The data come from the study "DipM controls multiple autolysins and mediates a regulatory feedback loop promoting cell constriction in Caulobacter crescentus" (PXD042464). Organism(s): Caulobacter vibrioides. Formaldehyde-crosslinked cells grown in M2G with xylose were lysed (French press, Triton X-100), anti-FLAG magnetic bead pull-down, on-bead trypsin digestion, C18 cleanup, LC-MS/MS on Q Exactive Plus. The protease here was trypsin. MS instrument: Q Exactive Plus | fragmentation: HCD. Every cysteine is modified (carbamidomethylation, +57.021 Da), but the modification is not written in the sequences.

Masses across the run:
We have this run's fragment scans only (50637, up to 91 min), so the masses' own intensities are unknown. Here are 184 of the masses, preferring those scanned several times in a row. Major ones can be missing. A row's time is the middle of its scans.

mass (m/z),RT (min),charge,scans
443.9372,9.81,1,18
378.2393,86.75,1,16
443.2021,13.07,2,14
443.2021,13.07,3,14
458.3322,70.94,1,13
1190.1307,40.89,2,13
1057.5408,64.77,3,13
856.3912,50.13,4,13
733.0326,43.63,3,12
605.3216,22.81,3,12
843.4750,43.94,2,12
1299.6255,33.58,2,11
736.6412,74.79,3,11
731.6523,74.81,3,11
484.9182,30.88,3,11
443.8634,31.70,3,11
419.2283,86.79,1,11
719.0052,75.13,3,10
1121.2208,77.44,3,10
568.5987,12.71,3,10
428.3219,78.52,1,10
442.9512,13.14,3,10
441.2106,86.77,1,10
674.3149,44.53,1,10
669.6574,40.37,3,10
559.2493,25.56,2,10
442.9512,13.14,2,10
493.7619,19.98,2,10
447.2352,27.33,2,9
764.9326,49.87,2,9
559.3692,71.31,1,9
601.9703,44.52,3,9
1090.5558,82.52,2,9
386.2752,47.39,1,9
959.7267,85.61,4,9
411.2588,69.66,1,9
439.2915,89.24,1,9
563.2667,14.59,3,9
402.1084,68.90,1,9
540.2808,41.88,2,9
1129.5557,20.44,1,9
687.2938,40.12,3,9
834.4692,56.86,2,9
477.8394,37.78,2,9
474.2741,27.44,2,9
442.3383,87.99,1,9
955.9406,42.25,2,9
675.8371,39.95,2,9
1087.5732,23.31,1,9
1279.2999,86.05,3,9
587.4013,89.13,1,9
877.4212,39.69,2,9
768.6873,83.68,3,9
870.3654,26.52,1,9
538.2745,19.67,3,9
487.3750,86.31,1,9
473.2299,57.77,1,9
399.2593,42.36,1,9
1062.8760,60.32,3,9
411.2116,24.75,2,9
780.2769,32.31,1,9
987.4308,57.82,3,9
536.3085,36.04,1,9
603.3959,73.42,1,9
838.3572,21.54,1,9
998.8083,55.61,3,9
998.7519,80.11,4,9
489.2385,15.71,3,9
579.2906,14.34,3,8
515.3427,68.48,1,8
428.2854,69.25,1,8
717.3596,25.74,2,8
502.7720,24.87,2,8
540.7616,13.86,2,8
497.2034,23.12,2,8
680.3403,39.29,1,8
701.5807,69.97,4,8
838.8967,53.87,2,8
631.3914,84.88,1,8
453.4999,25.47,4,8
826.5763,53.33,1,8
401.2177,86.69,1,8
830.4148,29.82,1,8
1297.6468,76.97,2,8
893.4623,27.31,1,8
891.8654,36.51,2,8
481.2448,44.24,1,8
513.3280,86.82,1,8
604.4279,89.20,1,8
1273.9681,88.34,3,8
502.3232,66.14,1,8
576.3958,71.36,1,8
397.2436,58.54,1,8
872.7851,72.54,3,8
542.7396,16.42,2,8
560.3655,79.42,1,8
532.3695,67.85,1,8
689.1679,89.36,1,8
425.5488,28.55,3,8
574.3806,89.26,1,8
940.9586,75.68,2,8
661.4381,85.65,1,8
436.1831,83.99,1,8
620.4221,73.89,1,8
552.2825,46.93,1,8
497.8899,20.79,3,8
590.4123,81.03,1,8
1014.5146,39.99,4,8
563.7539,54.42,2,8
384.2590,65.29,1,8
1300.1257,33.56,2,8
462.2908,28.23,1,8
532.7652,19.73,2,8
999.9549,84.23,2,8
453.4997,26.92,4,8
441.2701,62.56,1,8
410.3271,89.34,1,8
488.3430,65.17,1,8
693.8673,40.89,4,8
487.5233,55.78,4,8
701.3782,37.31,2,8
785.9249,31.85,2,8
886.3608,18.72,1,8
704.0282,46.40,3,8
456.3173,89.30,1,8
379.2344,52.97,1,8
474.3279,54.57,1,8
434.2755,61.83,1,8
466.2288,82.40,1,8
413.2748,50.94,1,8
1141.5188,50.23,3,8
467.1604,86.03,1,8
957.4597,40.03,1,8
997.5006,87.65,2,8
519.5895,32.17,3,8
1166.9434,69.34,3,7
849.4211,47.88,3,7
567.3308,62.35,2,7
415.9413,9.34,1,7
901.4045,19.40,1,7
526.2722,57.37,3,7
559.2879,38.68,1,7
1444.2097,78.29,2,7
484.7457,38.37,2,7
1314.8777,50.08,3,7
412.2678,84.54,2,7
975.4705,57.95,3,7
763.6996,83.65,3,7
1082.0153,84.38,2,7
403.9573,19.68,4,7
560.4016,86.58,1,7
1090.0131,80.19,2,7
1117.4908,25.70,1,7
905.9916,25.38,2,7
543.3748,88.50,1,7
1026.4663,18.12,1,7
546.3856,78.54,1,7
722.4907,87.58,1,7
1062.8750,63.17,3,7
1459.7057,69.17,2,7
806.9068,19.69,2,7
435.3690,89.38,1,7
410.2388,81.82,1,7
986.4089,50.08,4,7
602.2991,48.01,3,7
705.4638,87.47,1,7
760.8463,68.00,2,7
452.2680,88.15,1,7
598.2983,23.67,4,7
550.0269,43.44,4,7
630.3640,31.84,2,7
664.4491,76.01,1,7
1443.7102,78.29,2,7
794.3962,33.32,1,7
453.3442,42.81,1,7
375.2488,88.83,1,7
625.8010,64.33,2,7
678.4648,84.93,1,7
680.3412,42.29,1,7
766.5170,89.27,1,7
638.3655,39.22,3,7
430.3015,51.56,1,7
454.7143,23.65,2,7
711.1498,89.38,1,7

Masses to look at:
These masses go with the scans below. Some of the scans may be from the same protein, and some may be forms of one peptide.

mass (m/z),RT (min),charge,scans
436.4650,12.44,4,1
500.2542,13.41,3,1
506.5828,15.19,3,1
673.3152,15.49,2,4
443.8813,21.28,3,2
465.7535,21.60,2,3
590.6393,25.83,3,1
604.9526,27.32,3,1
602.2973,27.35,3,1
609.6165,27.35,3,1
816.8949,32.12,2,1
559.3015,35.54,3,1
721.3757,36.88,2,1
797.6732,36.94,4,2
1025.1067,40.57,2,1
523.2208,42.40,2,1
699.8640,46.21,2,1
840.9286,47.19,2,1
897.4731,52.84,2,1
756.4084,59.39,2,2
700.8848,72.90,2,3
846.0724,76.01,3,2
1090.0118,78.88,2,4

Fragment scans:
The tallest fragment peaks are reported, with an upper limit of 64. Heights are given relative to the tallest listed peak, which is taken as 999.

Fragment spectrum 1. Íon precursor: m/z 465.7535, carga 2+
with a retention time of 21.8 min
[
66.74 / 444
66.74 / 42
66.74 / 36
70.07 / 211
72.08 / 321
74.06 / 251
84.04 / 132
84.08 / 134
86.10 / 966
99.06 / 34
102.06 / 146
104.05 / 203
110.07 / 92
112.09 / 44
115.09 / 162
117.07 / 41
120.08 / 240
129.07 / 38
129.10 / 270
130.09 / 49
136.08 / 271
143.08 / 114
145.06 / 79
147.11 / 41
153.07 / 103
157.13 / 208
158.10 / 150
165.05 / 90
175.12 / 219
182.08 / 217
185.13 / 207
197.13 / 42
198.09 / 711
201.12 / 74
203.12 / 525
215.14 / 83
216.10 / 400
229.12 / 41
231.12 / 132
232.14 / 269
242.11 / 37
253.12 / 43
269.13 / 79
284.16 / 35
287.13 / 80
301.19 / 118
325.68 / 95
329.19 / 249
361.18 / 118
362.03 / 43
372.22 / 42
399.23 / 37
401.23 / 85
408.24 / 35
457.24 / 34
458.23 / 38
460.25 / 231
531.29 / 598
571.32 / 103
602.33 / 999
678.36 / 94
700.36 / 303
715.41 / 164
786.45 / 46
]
Labelled peaks: immonium V = 72.08, immonium E-H2O = 84.04, immonium L/I = 86.10, immonium E = 102.06, immonium R-NH3 = 112.09, internal AA-CO = 115.09, a2 = 117.07, internal AA = 143.08, b2 = 145.06, internal AL-CO = 157.13, y1 = 175.12, internal AL = 185.13, b3-H2O = 198.09, internal VE-CO = 201.12, b3 = 216.10, internal VE = 229.12, y2 = 232.14, y3 = 361.18, precursor-NH3 2+ = 457.24, y4 = 460.25, y5 = 531.29, y6 = 602.33, y7 = 715.41, y8 = 786.45
Potential peptides:
1. GSALAAVEGR: 0.99
From: Elongation factor Tu (tufA, Q99QM0)

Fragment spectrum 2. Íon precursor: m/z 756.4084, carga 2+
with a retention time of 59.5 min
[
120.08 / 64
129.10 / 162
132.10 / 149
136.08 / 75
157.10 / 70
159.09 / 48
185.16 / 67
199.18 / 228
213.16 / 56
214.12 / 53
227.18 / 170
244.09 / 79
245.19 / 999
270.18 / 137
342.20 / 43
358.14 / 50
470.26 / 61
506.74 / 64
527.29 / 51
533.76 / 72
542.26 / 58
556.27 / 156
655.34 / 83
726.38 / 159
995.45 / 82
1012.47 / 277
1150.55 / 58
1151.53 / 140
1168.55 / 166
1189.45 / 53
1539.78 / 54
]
Labelled peaks: internal VG-CO = 129.10, y1 = 132.10, internal VG = 157.10, internal VL-CO = 185.16, a2 = 199.18, internal VL = 213.16, internal NV = 214.12, b2 = 227.18, internal DQ = 244.09, y2 = 245.19, internal GVL = 270.18, b3 = 342.20, internal AGDN = 358.14, b4 = 470.26, b5 = 527.29, b6 = 655.34, b7 = 726.38, b10-NH3 = 995.45, b10 = 1012.47, b12-H2O = 1150.55, b12-NH3 = 1151.53, b12 = 1168.55
Potential peptides:
1. LLDQGQAGDNVGVLL: 0.99
From: Elongation factor Tu (tufA, Q99QM0)

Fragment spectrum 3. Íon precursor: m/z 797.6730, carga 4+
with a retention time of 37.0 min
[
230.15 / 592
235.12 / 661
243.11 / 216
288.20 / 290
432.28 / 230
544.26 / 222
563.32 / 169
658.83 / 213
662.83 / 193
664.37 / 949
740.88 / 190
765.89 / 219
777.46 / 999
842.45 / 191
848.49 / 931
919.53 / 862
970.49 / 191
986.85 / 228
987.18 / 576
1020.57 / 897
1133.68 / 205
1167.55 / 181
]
Labelled peaks: b2 = 230.15, internal PH = 235.12, y4 = 432.28, y5 = 563.32, b12 2+ = 658.83, y6 = 664.37, b14 2+ = 765.89, y7 = 777.46, y8 = 848.49, y9 = 919.53, y28 3+ = 986.85, y28 3+ M+1 = 987.18, y10 = 1020.57, y11 = 1133.68
Potential peptides:
1. TKPHCNIGTIGHVDHGKTTLTAAITMTLAK: 0.90
From: Elongation factor Tu (tufA, Q99QM0)

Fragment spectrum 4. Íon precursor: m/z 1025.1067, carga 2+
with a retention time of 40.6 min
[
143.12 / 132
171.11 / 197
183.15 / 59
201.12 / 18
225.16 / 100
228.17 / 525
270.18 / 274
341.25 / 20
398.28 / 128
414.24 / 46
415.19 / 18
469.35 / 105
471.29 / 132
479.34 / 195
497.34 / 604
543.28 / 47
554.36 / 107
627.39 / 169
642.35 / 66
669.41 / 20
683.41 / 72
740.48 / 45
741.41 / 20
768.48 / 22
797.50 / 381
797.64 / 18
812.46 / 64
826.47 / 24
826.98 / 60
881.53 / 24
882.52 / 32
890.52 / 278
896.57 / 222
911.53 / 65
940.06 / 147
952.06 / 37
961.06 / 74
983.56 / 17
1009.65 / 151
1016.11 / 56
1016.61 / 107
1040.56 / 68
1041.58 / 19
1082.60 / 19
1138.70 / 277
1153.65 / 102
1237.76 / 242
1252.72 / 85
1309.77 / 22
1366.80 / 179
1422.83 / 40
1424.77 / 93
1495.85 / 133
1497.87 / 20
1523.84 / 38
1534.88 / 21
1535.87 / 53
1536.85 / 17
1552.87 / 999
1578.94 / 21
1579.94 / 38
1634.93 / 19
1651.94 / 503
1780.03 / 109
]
Labelled peaks: a2 = 143.12, b2 = 171.11, internal VK = 228.17, b3 = 270.18, internal IVK = 341.25, b4 = 398.28, internal KVGE = 414.24, internal VGEE = 415.19, a5 = 469.35, y4 = 471.29, b5-H2O = 479.34, b5 = 497.34, b6 = 554.36, y5 = 627.39, b7 = 683.41, y6 = 740.48, y7 = 797.50, b8 = 812.46, y15 2+ = 826.47, y16 2+ = 890.52, y8 = 896.57, y17 2+ = 940.06, b18 2+ = 952.06, y9 = 1009.65, precursor-H2O 2+ = 1016.11, precursor-H2O 2+ M+1 = 1016.61, b10 = 1040.56, y10 = 1138.70, b11 = 1153.65, y11 = 1237.76, b12 = 1252.72, y12 = 1366.80, b14 = 1422.83, y13 = 1495.85, y14 = 1552.87, b15 = 1578.94, b15 M+1 = 1579.94, y15 = 1651.94, y16 = 1780.03
Potential peptides:
1. GIVKVGEEVEIVGIRPVQK: 0.99
From: Elongation factor Tu (tufA, Q99QM0)

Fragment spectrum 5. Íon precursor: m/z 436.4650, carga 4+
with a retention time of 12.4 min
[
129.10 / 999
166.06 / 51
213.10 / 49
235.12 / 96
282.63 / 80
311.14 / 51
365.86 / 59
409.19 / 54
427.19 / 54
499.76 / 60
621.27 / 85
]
Labelled peaks: y2 = 213.10, y5 2+ = 282.63, y6 2+ = 311.14, y4-H2O = 409.19, y4 = 427.19, y6 = 621.27
Potential peptides:
1. TKPHCNIGTIGHVDHG: 0.85
2. something else: 0.15
From: Elongation factor Tu (tufA, Q99QM0)

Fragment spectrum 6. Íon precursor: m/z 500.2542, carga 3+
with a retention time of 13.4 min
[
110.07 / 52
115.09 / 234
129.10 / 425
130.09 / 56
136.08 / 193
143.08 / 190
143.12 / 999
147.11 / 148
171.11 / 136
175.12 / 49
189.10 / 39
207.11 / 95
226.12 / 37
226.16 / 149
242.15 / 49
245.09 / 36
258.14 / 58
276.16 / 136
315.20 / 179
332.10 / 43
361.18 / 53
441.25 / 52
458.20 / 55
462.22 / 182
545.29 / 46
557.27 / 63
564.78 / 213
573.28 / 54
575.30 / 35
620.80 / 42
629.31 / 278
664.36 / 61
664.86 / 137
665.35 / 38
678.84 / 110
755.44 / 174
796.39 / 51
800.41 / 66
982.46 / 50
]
Labelled peaks: a2 = 115.09, y1-H2O = 129.10, y1-NH3 = 130.09, b2 = 143.08, y1 = 147.11, b3 = 242.15, y2-H2O = 258.14, y2 = 276.16, internal EGRD = 458.20, y4 = 462.22, y10 2+ = 564.78, y5 = 575.30, y11-NH3 2+ = 620.80, y11 2+ = 629.31, y12 2+ = 678.84, b8 = 796.39, y7 = 800.41
Potential peptides:
1. AAVEGRDPQIGEEK: 0.99
From: Elongation factor Tu (tufA, Q99QM0)

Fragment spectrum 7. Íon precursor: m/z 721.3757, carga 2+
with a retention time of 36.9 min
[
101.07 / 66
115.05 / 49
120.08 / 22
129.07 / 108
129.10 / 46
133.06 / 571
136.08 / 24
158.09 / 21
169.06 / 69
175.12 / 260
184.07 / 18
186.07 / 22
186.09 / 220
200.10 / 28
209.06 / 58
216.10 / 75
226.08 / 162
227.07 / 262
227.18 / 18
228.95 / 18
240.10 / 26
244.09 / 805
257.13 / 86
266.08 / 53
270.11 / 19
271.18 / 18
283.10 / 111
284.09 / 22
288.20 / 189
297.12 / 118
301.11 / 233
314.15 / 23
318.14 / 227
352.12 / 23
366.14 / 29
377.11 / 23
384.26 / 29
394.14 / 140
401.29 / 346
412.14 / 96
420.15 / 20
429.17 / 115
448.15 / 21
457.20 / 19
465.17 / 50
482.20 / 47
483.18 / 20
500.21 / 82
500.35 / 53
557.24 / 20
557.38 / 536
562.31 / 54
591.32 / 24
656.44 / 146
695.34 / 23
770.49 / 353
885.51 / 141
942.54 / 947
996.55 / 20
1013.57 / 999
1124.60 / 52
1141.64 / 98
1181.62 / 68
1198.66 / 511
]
Labelled peaks: immonium Q = 101.07, internal AG = 129.07, y1-NH3 = 158.09, y1 = 175.12, internal QG = 186.09, internal QA = 200.10, a2 = 216.10, b2-H2O = 226.08, b2-NH3 = 227.07, internal LL = 227.18, b2 = 244.09, internal GQA = 257.13, y2-NH3 = 271.18, b3-H2O = 283.10, b3-NH3 = 284.09, y2 = 288.20, b3 = 301.11, internal QGQ = 314.15, y3-NH3 = 384.26, y3 = 401.29, b4-NH3 = 412.14, b4 = 429.17, b5-H2O = 482.20, b5-NH3 = 483.18, b5 = 500.21, y4 = 500.35, y5 = 557.38, y11-H2O 2+ = 562.31, y12-NH3 2+ = 591.32, y6 = 656.44, y7 = 770.49, y8 = 885.51, y9 = 942.54, y10-NH3 = 996.55, y10 = 1013.57, y11-NH3 = 1124.60, y11 = 1141.64, y12-NH3 = 1181.62, y12 = 1198.66
Potential peptides:
1. DQGQAGDNVGVLLR: 0.99
From: Elongation factor Tu (tufA, Q99QM0)

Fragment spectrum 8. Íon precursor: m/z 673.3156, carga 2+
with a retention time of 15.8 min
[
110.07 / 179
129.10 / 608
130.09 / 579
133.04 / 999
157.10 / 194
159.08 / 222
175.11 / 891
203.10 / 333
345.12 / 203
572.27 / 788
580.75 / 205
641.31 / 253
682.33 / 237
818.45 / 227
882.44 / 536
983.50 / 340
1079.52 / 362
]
Labelled peaks: y1-H2O = 129.10, y1-NH3 = 130.09, immonium C(cam) = 133.04, internal GV = 157.10, internal TG = 159.08, a2 = 175.11, b2 = 203.10, b3-H2O = 345.12, y9 2+ = 572.27, precursor-CH4SO 2+ = 641.31, y7-CH4SO = 818.45, y7 = 882.44, y8 = 983.50
Potential peptides:
1. TTCTGVEM[+15.9949]FRK: 0.90
From: Elongation factor Tu (tufA, Q99QM0)

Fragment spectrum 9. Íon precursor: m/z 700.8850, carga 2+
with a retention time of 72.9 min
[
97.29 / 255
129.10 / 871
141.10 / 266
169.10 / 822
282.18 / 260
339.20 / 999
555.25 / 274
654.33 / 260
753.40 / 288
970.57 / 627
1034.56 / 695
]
Labelled peaks: y1-H2O = 129.10, internal PAL = 282.18, y4 = 555.25, y5 = 654.33, y6 = 753.40, y9-CH4SO = 970.57, y9 = 1034.56
Potential peptides:
1. [-17.0265]-QVGVPALVVFM[+15.9949]NK: 0.90
From: Elongation factor Tu (tufA, Q99QM0)

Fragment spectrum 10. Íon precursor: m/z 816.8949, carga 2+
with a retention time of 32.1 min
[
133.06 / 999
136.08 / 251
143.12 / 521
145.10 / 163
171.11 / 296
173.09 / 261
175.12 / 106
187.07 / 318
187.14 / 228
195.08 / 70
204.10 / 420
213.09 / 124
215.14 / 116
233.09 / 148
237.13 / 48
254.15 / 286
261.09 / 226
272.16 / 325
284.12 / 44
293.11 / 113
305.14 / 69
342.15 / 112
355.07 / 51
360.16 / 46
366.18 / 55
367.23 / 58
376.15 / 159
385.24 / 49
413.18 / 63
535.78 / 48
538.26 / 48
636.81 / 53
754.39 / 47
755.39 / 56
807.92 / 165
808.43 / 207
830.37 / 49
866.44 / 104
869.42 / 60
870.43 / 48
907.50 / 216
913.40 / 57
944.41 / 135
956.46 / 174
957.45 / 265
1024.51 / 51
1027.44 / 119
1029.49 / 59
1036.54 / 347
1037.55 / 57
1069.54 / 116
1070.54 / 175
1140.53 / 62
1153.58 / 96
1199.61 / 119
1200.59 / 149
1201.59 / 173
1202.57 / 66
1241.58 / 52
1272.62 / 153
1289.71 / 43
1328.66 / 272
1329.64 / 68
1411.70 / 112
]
Labelled peaks: y1 = 133.06, immonium Y = 136.08, a2 = 143.12, internal TA-CO = 145.10, b2 = 171.11, internal TA = 173.09, y2-NH3 = 187.07, internal IT-CO = 187.14, y2 = 204.10, internal IT = 215.14, internal HV = 237.13, b3-H2O = 254.15, b3 = 272.16, internal EY = 293.11, y3 = 305.14, internal HVE = 366.18, b4-H2O = 367.23, b4 = 385.24, b8 = 808.43, b9 = 907.50, y8-H2O = 944.41, b10 = 1036.54, b11 = 1199.61, b12 = 1328.66, b13-H2O = 1411.70
Potential peptides:
1. GITINTAHVEYETAN: 0.99
From: Elongation factor Tu (tufA, Q99QM0)

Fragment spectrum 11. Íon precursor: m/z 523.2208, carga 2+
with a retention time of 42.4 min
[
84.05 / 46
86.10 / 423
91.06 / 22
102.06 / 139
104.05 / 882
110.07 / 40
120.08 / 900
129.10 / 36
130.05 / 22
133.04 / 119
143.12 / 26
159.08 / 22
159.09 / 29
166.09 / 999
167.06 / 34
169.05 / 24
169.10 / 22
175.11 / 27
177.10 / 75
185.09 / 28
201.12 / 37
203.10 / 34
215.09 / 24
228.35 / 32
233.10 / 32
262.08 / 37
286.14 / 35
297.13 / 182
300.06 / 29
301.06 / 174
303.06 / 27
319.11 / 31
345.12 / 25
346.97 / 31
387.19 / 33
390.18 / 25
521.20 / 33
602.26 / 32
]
Labelled peaks: immonium E-H2O = 84.05, immonium E = 102.06, immonium M = 104.05, immonium F = 120.08, immonium C(cam) = 133.04, internal TG = 159.08, y1 = 166.09, a2 = 175.11, b2-H2O = 185.09, b2 = 203.10, internal TC = 262.08, internal GVE = 286.14, y2 = 297.13, internal CTG = 319.11, b3-H2O = 345.12, internal TGVE = 387.19, b5 = 521.20, b6-H2O = 602.26
Potential peptides:
1. TTCTGVEMF: 0.98
From: Elongation factor Tu (tufA, Q99QM0)

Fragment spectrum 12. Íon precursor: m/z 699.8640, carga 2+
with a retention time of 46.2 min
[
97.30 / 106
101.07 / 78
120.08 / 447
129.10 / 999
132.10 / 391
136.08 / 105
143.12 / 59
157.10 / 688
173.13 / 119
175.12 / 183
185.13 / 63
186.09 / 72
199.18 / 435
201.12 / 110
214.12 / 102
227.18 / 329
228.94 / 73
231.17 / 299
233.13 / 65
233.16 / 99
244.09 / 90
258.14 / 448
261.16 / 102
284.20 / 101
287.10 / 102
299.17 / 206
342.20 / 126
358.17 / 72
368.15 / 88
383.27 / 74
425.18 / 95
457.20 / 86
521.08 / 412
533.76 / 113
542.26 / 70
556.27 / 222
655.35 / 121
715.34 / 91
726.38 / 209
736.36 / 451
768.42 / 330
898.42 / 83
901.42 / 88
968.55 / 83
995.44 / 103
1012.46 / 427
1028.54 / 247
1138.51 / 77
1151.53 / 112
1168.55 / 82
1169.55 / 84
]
Relative to scan 2, the neutral mass is about 113.09 Da lighter. Recurring here: scan 2's b2, b3, b6, b7, b10, b12 and y1.
Labelled peaks: immonium Q = 101.07, y1 = 132.10, a2 = 199.18, b2 = 227.18, y2 = 231.17, internal AGD = 244.09, internal GDN = 287.10, b3 = 342.20, b6 = 655.35, b7 = 726.38, b9 = 898.42, b10-NH3 = 995.44, b10 = 1012.46, b12-NH3 = 1151.53, b12 = 1168.55, b12 M+1 = 1169.55
Potential peptides:
1. LLDQGQAGDNVGVL: 0.99
From: Elongation factor Tu (tufA, Q99QM0)

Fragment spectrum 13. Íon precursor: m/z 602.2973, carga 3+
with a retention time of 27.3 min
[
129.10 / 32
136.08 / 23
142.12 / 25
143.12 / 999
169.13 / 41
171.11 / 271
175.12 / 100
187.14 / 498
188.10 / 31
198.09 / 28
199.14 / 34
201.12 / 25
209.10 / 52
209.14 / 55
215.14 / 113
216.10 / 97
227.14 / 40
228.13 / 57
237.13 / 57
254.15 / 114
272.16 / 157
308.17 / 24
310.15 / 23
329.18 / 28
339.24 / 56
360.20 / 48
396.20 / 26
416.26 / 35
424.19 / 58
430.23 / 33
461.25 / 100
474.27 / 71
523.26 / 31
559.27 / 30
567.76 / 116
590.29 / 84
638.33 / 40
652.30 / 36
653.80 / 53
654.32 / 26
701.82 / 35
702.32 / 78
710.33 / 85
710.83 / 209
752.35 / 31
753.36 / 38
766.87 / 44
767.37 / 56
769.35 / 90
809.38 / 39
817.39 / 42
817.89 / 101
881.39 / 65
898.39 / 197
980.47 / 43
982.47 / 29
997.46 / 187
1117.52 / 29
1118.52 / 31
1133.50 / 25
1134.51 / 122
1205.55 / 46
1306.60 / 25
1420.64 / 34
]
Labelled peaks: none
Potential peptides: none found

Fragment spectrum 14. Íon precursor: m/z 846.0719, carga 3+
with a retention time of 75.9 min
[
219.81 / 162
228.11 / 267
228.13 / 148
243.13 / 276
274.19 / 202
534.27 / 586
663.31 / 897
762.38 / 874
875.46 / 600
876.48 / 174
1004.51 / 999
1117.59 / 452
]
Labelled peaks: b4-H2O 2+ = 228.13, internal EL = 243.13, y2 = 274.19, y4 = 534.27, y5 = 663.31, y6 = 762.38, y7 = 875.46, y8 = 1004.51, y9 = 1117.59
Potential peptides:
1. MNKVDMVDDEELLELVEMEVR: 0.90
From: Elongation factor Tu (tufA, Q99QM0)

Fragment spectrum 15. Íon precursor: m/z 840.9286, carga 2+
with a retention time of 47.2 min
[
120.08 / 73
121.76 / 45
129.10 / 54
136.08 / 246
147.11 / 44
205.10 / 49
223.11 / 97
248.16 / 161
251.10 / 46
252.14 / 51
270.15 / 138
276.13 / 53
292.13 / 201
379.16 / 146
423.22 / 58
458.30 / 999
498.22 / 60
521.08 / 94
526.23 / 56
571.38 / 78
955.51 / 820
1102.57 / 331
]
Labelled peaks: immonium F = 120.08, y1-H2O = 129.10, immonium Y = 136.08, y1 = 147.11, internal SY-CO = 223.11, y2 = 248.16, internal SY = 251.10, b3-H2O = 270.15, internal QF = 276.13, internal YQ = 292.13, internal SYQ = 379.16, y4 = 458.30, internal PGDDI = 498.22, y5 = 571.38, y9 = 955.51, y10 = 1102.57
Potential peptides:
1. LSSYQFPGDDIPITK: 0.90
From: Elongation factor Tu (tufA, Q99QM0)

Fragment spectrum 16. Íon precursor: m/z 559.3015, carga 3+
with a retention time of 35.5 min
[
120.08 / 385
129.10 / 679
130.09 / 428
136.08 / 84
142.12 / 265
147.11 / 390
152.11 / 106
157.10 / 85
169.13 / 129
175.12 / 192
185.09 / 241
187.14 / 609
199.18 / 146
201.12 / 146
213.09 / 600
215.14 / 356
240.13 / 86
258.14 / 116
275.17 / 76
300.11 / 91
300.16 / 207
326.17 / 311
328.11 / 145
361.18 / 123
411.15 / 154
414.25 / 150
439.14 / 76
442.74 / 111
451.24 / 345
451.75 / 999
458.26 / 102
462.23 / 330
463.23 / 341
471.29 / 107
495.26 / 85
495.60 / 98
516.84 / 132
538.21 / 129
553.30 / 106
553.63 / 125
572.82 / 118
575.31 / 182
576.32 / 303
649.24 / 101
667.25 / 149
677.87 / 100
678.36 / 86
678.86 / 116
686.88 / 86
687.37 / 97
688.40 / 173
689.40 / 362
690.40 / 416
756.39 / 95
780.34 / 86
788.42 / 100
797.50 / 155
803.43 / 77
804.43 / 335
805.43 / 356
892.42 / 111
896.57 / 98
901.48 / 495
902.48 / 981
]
Against scan 4, the neutral mass is about 373.32 Da lighter. Shared peaks include that scan's y4, y7 and y8. Moved by the same mass: scan 4's b8 to 439.14 (b4 here), b10 to 667.25 (b6 here), b11 to 780.34 (b7 here).
Labelled peaks: a2 = 129.10, y1-NH3 = 130.09, y1 = 147.11, b2 = 157.10, y2-NH3 = 258.14, y2 = 275.17, a4 = 411.15, b4 = 439.14, y4 = 471.29, b5 = 538.21, precursor-H2O 3+ = 553.30, precursor-NH3 3+ = 553.63, b6-H2O = 649.24, b6 = 667.25, b14-H2O 2+ = 756.39, b7 = 780.34, y7 = 797.50, y8 = 896.57
Potential peptides:
1. VGEEVEIVGIRPVQK with an aluminium ion in place of three protons (+23.958 Da); the site is not settled: 0.90
From: Elongation factor Tu (tufA, Q99QM0)

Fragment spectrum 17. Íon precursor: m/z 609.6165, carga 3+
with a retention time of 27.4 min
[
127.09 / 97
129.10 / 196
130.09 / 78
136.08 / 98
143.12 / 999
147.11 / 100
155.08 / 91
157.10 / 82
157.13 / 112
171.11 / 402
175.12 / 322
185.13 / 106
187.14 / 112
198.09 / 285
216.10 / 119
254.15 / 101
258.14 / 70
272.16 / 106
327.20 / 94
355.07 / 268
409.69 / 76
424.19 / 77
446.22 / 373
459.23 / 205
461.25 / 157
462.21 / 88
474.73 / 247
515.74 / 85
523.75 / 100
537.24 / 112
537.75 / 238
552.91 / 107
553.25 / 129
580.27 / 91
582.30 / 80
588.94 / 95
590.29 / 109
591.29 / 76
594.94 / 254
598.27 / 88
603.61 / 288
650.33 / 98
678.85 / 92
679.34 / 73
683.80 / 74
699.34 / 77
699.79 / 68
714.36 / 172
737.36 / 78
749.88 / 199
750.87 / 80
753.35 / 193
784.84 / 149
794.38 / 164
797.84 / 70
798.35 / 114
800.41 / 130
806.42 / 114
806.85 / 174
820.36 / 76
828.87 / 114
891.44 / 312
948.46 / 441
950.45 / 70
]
Labelled peaks: immonium Y = 136.08, a2 = 143.12, b2 = 171.11, y1 = 175.12, b3-H2O = 254.15, b3 = 272.16, internal NTAH = 424.19, y4 = 461.25, b10 2+ = 537.75, y14 3+ = 552.91, y14 3+ M+1 = 553.25, y5 = 590.29, precursor-H2O 3+ = 603.61, b12 2+ = 683.80, y6 = 753.35, y14 2+ = 828.87
Potential peptides:
1. GITINTAHVEYETANR, carrying a calcium ion in place of two protons (+37.947 Da) at an undetermined site: 0.40
2. something else: 0.60
From: Elongation factor Tu (tufA, Q99QM0), if the peptide is right

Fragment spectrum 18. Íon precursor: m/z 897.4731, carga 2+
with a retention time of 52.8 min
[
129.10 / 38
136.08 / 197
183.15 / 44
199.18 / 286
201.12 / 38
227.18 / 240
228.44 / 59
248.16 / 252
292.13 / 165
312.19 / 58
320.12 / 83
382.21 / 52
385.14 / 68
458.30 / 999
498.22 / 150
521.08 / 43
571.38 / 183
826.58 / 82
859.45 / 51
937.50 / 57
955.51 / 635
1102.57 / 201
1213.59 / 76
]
Against scan 15, the neutral mass is about 113.09 Da heavier. Recurring here: that scan's y2, y4, y5, y9 and y10.
Labelled peaks: y1-H2O = 129.10, immonium Y = 136.08, a2 = 199.18, internal LS = 201.12, b2 = 227.18, y2 = 248.16, internal YQ = 292.13, internal PIT = 312.19, internal PGDD = 385.14, y4 = 458.30, internal PGDDI = 498.22, y5 = 571.38, y9-H2O = 937.50, y9 = 955.51, y10 = 1102.57
Potential peptides:
1. LLSSYQFPGDDIPITK: 0.90
From: Elongation factor Tu (tufA, Q99QM0)

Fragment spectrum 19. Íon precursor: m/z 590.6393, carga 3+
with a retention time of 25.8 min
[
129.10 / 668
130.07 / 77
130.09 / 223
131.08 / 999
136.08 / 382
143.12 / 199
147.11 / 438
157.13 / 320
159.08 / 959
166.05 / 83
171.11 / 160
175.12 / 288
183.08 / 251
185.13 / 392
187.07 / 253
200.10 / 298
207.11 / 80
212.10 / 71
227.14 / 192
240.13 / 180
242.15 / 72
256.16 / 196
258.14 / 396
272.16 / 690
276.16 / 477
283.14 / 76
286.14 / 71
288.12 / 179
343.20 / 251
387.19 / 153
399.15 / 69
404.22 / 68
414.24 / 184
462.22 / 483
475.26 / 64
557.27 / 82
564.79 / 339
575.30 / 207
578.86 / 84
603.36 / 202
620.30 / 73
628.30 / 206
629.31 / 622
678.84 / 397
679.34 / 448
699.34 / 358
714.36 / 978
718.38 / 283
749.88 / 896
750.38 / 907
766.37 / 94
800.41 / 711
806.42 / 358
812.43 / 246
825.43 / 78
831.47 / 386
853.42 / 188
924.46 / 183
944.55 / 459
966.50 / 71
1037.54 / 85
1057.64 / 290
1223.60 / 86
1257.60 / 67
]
Compared with scan 6, the neutral mass is about 271.16 Da heavier. Shared peaks include that scan's y1, y2, y4, y5, y7, y10 2+, y11 2+ and y12 2+. Moved by the same mass: scan 6's b2 to 414.24 (b5 here).
Labelled peaks: y1-H2O = 129.10, y1-NH3 = 130.09, a2 = 131.08, internal AV-CO = 143.12, y1 = 147.11, internal AL-CO = 157.13, b2 = 159.08, internal AV = 171.11, internal AL = 185.13, internal EG = 187.07, internal QI = 242.15, internal ALA = 256.16, y2-H2O = 258.14, b3 = 272.16, y2 = 276.16, internal VEG = 286.14, b4 = 343.20, y3-H2O = 387.19, b5 = 414.24, y4 = 462.22, y10 2+ = 564.79, y5 = 575.30, y11-H2O 2+ = 620.30, y11 2+ = 629.31, y12 2+ = 678.84, y12 2+ M+1 = 679.34, y13 2+ = 714.36, y14 2+ = 749.88, y14 2+ M+1 = 750.38, y7 = 800.41, y15 2+ = 806.42, y11 = 1257.60
Potential peptides:
1. SALAAVEGRDPQIGEEK: 0.99
From: Elongation factor Tu (tufA, Q99QM0)

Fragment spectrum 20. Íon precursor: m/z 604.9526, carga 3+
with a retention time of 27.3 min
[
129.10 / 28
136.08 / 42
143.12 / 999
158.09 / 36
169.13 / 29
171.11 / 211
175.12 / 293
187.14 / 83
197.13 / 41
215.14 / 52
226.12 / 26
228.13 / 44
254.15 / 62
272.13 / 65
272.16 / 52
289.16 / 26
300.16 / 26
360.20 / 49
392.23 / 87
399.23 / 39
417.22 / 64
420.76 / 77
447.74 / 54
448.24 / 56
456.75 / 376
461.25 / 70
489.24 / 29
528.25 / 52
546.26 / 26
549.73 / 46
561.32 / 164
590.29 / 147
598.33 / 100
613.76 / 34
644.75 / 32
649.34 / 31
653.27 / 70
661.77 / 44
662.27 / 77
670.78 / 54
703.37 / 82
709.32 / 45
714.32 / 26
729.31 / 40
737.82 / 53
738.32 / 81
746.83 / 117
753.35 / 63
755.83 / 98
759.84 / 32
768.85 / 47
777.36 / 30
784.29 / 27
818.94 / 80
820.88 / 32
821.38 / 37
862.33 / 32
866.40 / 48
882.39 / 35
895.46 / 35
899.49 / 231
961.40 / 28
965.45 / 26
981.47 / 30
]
Labelled peaks: none
Potential peptides: not identified

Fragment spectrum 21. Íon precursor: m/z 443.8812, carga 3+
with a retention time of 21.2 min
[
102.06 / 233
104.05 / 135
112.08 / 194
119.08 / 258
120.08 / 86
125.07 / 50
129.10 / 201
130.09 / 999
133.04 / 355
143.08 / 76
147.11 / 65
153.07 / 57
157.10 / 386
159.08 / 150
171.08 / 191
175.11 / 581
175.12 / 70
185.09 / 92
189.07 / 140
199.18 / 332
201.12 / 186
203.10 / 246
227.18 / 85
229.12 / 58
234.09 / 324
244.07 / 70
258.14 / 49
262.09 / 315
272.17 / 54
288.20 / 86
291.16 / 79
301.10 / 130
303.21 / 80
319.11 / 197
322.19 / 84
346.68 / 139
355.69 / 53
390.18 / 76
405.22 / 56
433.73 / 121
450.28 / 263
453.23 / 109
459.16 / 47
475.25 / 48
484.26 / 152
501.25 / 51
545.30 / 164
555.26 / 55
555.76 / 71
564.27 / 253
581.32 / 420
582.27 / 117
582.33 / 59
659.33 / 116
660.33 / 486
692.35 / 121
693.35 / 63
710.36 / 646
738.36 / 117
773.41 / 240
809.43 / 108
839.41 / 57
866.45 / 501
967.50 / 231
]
Against scan 8, this peptide measures about 15.99 Da lighter. Shared peaks include scan 8's b2. Shifted by that mass, divided by the ion's charge: that scan's y7 to 866.45, y8 to 967.50, y9 2+ to 564.27.
Labelled peaks: immonium E = 102.06, immonium M = 104.05, immonium F = 120.08, y1-H2O = 129.10, y1-NH3 = 130.09, immonium C(cam) = 133.04, y1 = 147.11, internal GV = 157.10, internal TG = 159.08, a2 = 175.11, b2-H2O = 185.09, internal VE-CO = 201.12, b2 = 203.10, internal VE = 229.12, internal TC-CO = 234.09, internal TC-H2O = 244.07, internal TGV = 258.14, internal TC = 262.09, y4 2+ = 291.16, internal CTG-H2O = 301.10, y2 = 303.21, internal CTG = 319.11, y5-H2O 2+ = 346.68, y5 2+ = 355.69, y6 2+ = 405.22, y7 2+ = 433.73, y3 = 450.28, y8-H2O 2+ = 475.25, y8 2+ = 484.26, y9-H2O 2+ = 555.26, y9-NH3 2+ = 555.76, y9 2+ = 564.27, y4 = 581.32, y5-H2O = 692.35, y5 = 710.36, y6 = 809.43, y7 = 866.45, y8 = 967.50
Potential peptides:
1. TTCTGVEMFRK: 0.99
From: Elongation factor Tu (tufA, Q99QM0)

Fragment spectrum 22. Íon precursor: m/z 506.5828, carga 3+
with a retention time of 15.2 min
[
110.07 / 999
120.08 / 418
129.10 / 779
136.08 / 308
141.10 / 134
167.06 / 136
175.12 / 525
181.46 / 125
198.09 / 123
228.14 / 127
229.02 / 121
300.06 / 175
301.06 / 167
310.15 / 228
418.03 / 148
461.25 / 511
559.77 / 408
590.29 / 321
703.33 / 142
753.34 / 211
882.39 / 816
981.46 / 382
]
Labelled peaks: immonium H = 110.07, immonium Y = 136.08, y1 = 175.12, b2 = 228.14, internal TAH = 310.15, y4 = 461.25, y9 2+ = 559.77, y5 = 590.29, y6 = 753.34, y7 = 882.39, y8 = 981.46
Potential peptides:
1. INTAHVEYETANR: 0.99
From: Elongation factor Tu (tufA, Q99QM0)

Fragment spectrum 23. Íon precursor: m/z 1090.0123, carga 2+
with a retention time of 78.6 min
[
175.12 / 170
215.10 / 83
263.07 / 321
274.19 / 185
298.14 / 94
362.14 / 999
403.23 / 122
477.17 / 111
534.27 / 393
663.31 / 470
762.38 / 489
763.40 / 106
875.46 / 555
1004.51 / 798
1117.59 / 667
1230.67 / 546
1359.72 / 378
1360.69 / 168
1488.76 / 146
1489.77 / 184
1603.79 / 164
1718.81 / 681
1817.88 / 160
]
Against scan 14, the neutral mass is about 357.18 Da lighter. The peaks in common include that scan's y2, y4, y5, y6, y7, y8 and y9.
Labelled peaks: y1 = 175.12, b2 = 215.10, internal DM[+15.9949] = 263.07, y2 = 274.19, b3-CH4SO = 298.14, b3 = 362.14, y3 = 403.23, internal DM[+15.9949]VD = 477.17, y4 = 534.27, y5 = 663.31, y6 = 762.38, y7 = 875.46, y8 = 1004.51, y9 = 1117.59, y10 = 1230.67, y11 = 1359.72, y12 = 1488.76, y12 M+1 = 1489.77, y13 = 1603.79, y14 = 1718.81, y15 = 1817.88
Potential peptides:
1. VDM[+15.9949]VDDEELLELVEMEVR: 0.99
From: Elongation factor Tu (tufA, Q99QM0)

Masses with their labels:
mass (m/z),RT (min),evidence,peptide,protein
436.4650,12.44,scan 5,TKPHCNIGTIGHVDHG,tufA
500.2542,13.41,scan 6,AAVEGRDPQIGEEK,tufA
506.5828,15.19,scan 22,INTAHVEYETANR,tufA
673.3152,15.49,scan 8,TTCTGVEM[+15.9949]FRK,tufA
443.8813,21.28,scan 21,TTCTGVEMFRK,tufA
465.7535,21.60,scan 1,GSALAAVEGR,tufA
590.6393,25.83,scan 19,SALAAVEGRDPQIGEEK,tufA
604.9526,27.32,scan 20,not assigned,-
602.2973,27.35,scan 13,not assigned,-
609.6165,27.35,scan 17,"GITINTAHVEYETANR plus a calcium ion in place of two protons (+37.947 Da), site not determined (only a guess)","tufA, if the peptide is right"
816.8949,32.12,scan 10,GITINTAHVEYETAN,tufA
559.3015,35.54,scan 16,VGEEVEIVGIRPVQK + an aluminium ion in place of three protons (+23.958 Da) (site open),tufA
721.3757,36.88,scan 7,DQGQAGDNVGVLLR,tufA
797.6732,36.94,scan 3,TKPHCNIGTIGHVDHGKTTLTAAITMTLAK,tufA
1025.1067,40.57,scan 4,GIVKVGEEVEIVGIRPVQK,tufA
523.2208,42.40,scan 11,TTCTGVEMF,tufA
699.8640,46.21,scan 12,LLDQGQAGDNVGVL,tufA
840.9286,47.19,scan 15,LSSYQFPGDDIPITK,tufA
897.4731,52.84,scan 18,LLSSYQFPGDDIPITK,tufA
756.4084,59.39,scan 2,LLDQGQAGDNVGVLL,tufA
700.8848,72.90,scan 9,[-17.0265]-QVGVPALVVFM[+15.9949]NK,tufA
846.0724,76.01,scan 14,MNKVDMVDDEELLELVEMEVR,tufA
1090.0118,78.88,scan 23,VDM[+15.9949]VDDEELLELVEMEVR,tufA

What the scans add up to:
- Scans 1, 2, 3, 4, 5, 6, 7, 8, 9, 10, 11, 12, 14, 15, 16, 18, 19, 21, 22 and 23: 19 peptides of Elongation factor Tu (tufA, Q99QM0). These scans cover residues 9-38, 60-75, 125-155, 157-190 and 237-282 of its 396 residues. Scan 17 may belong here too.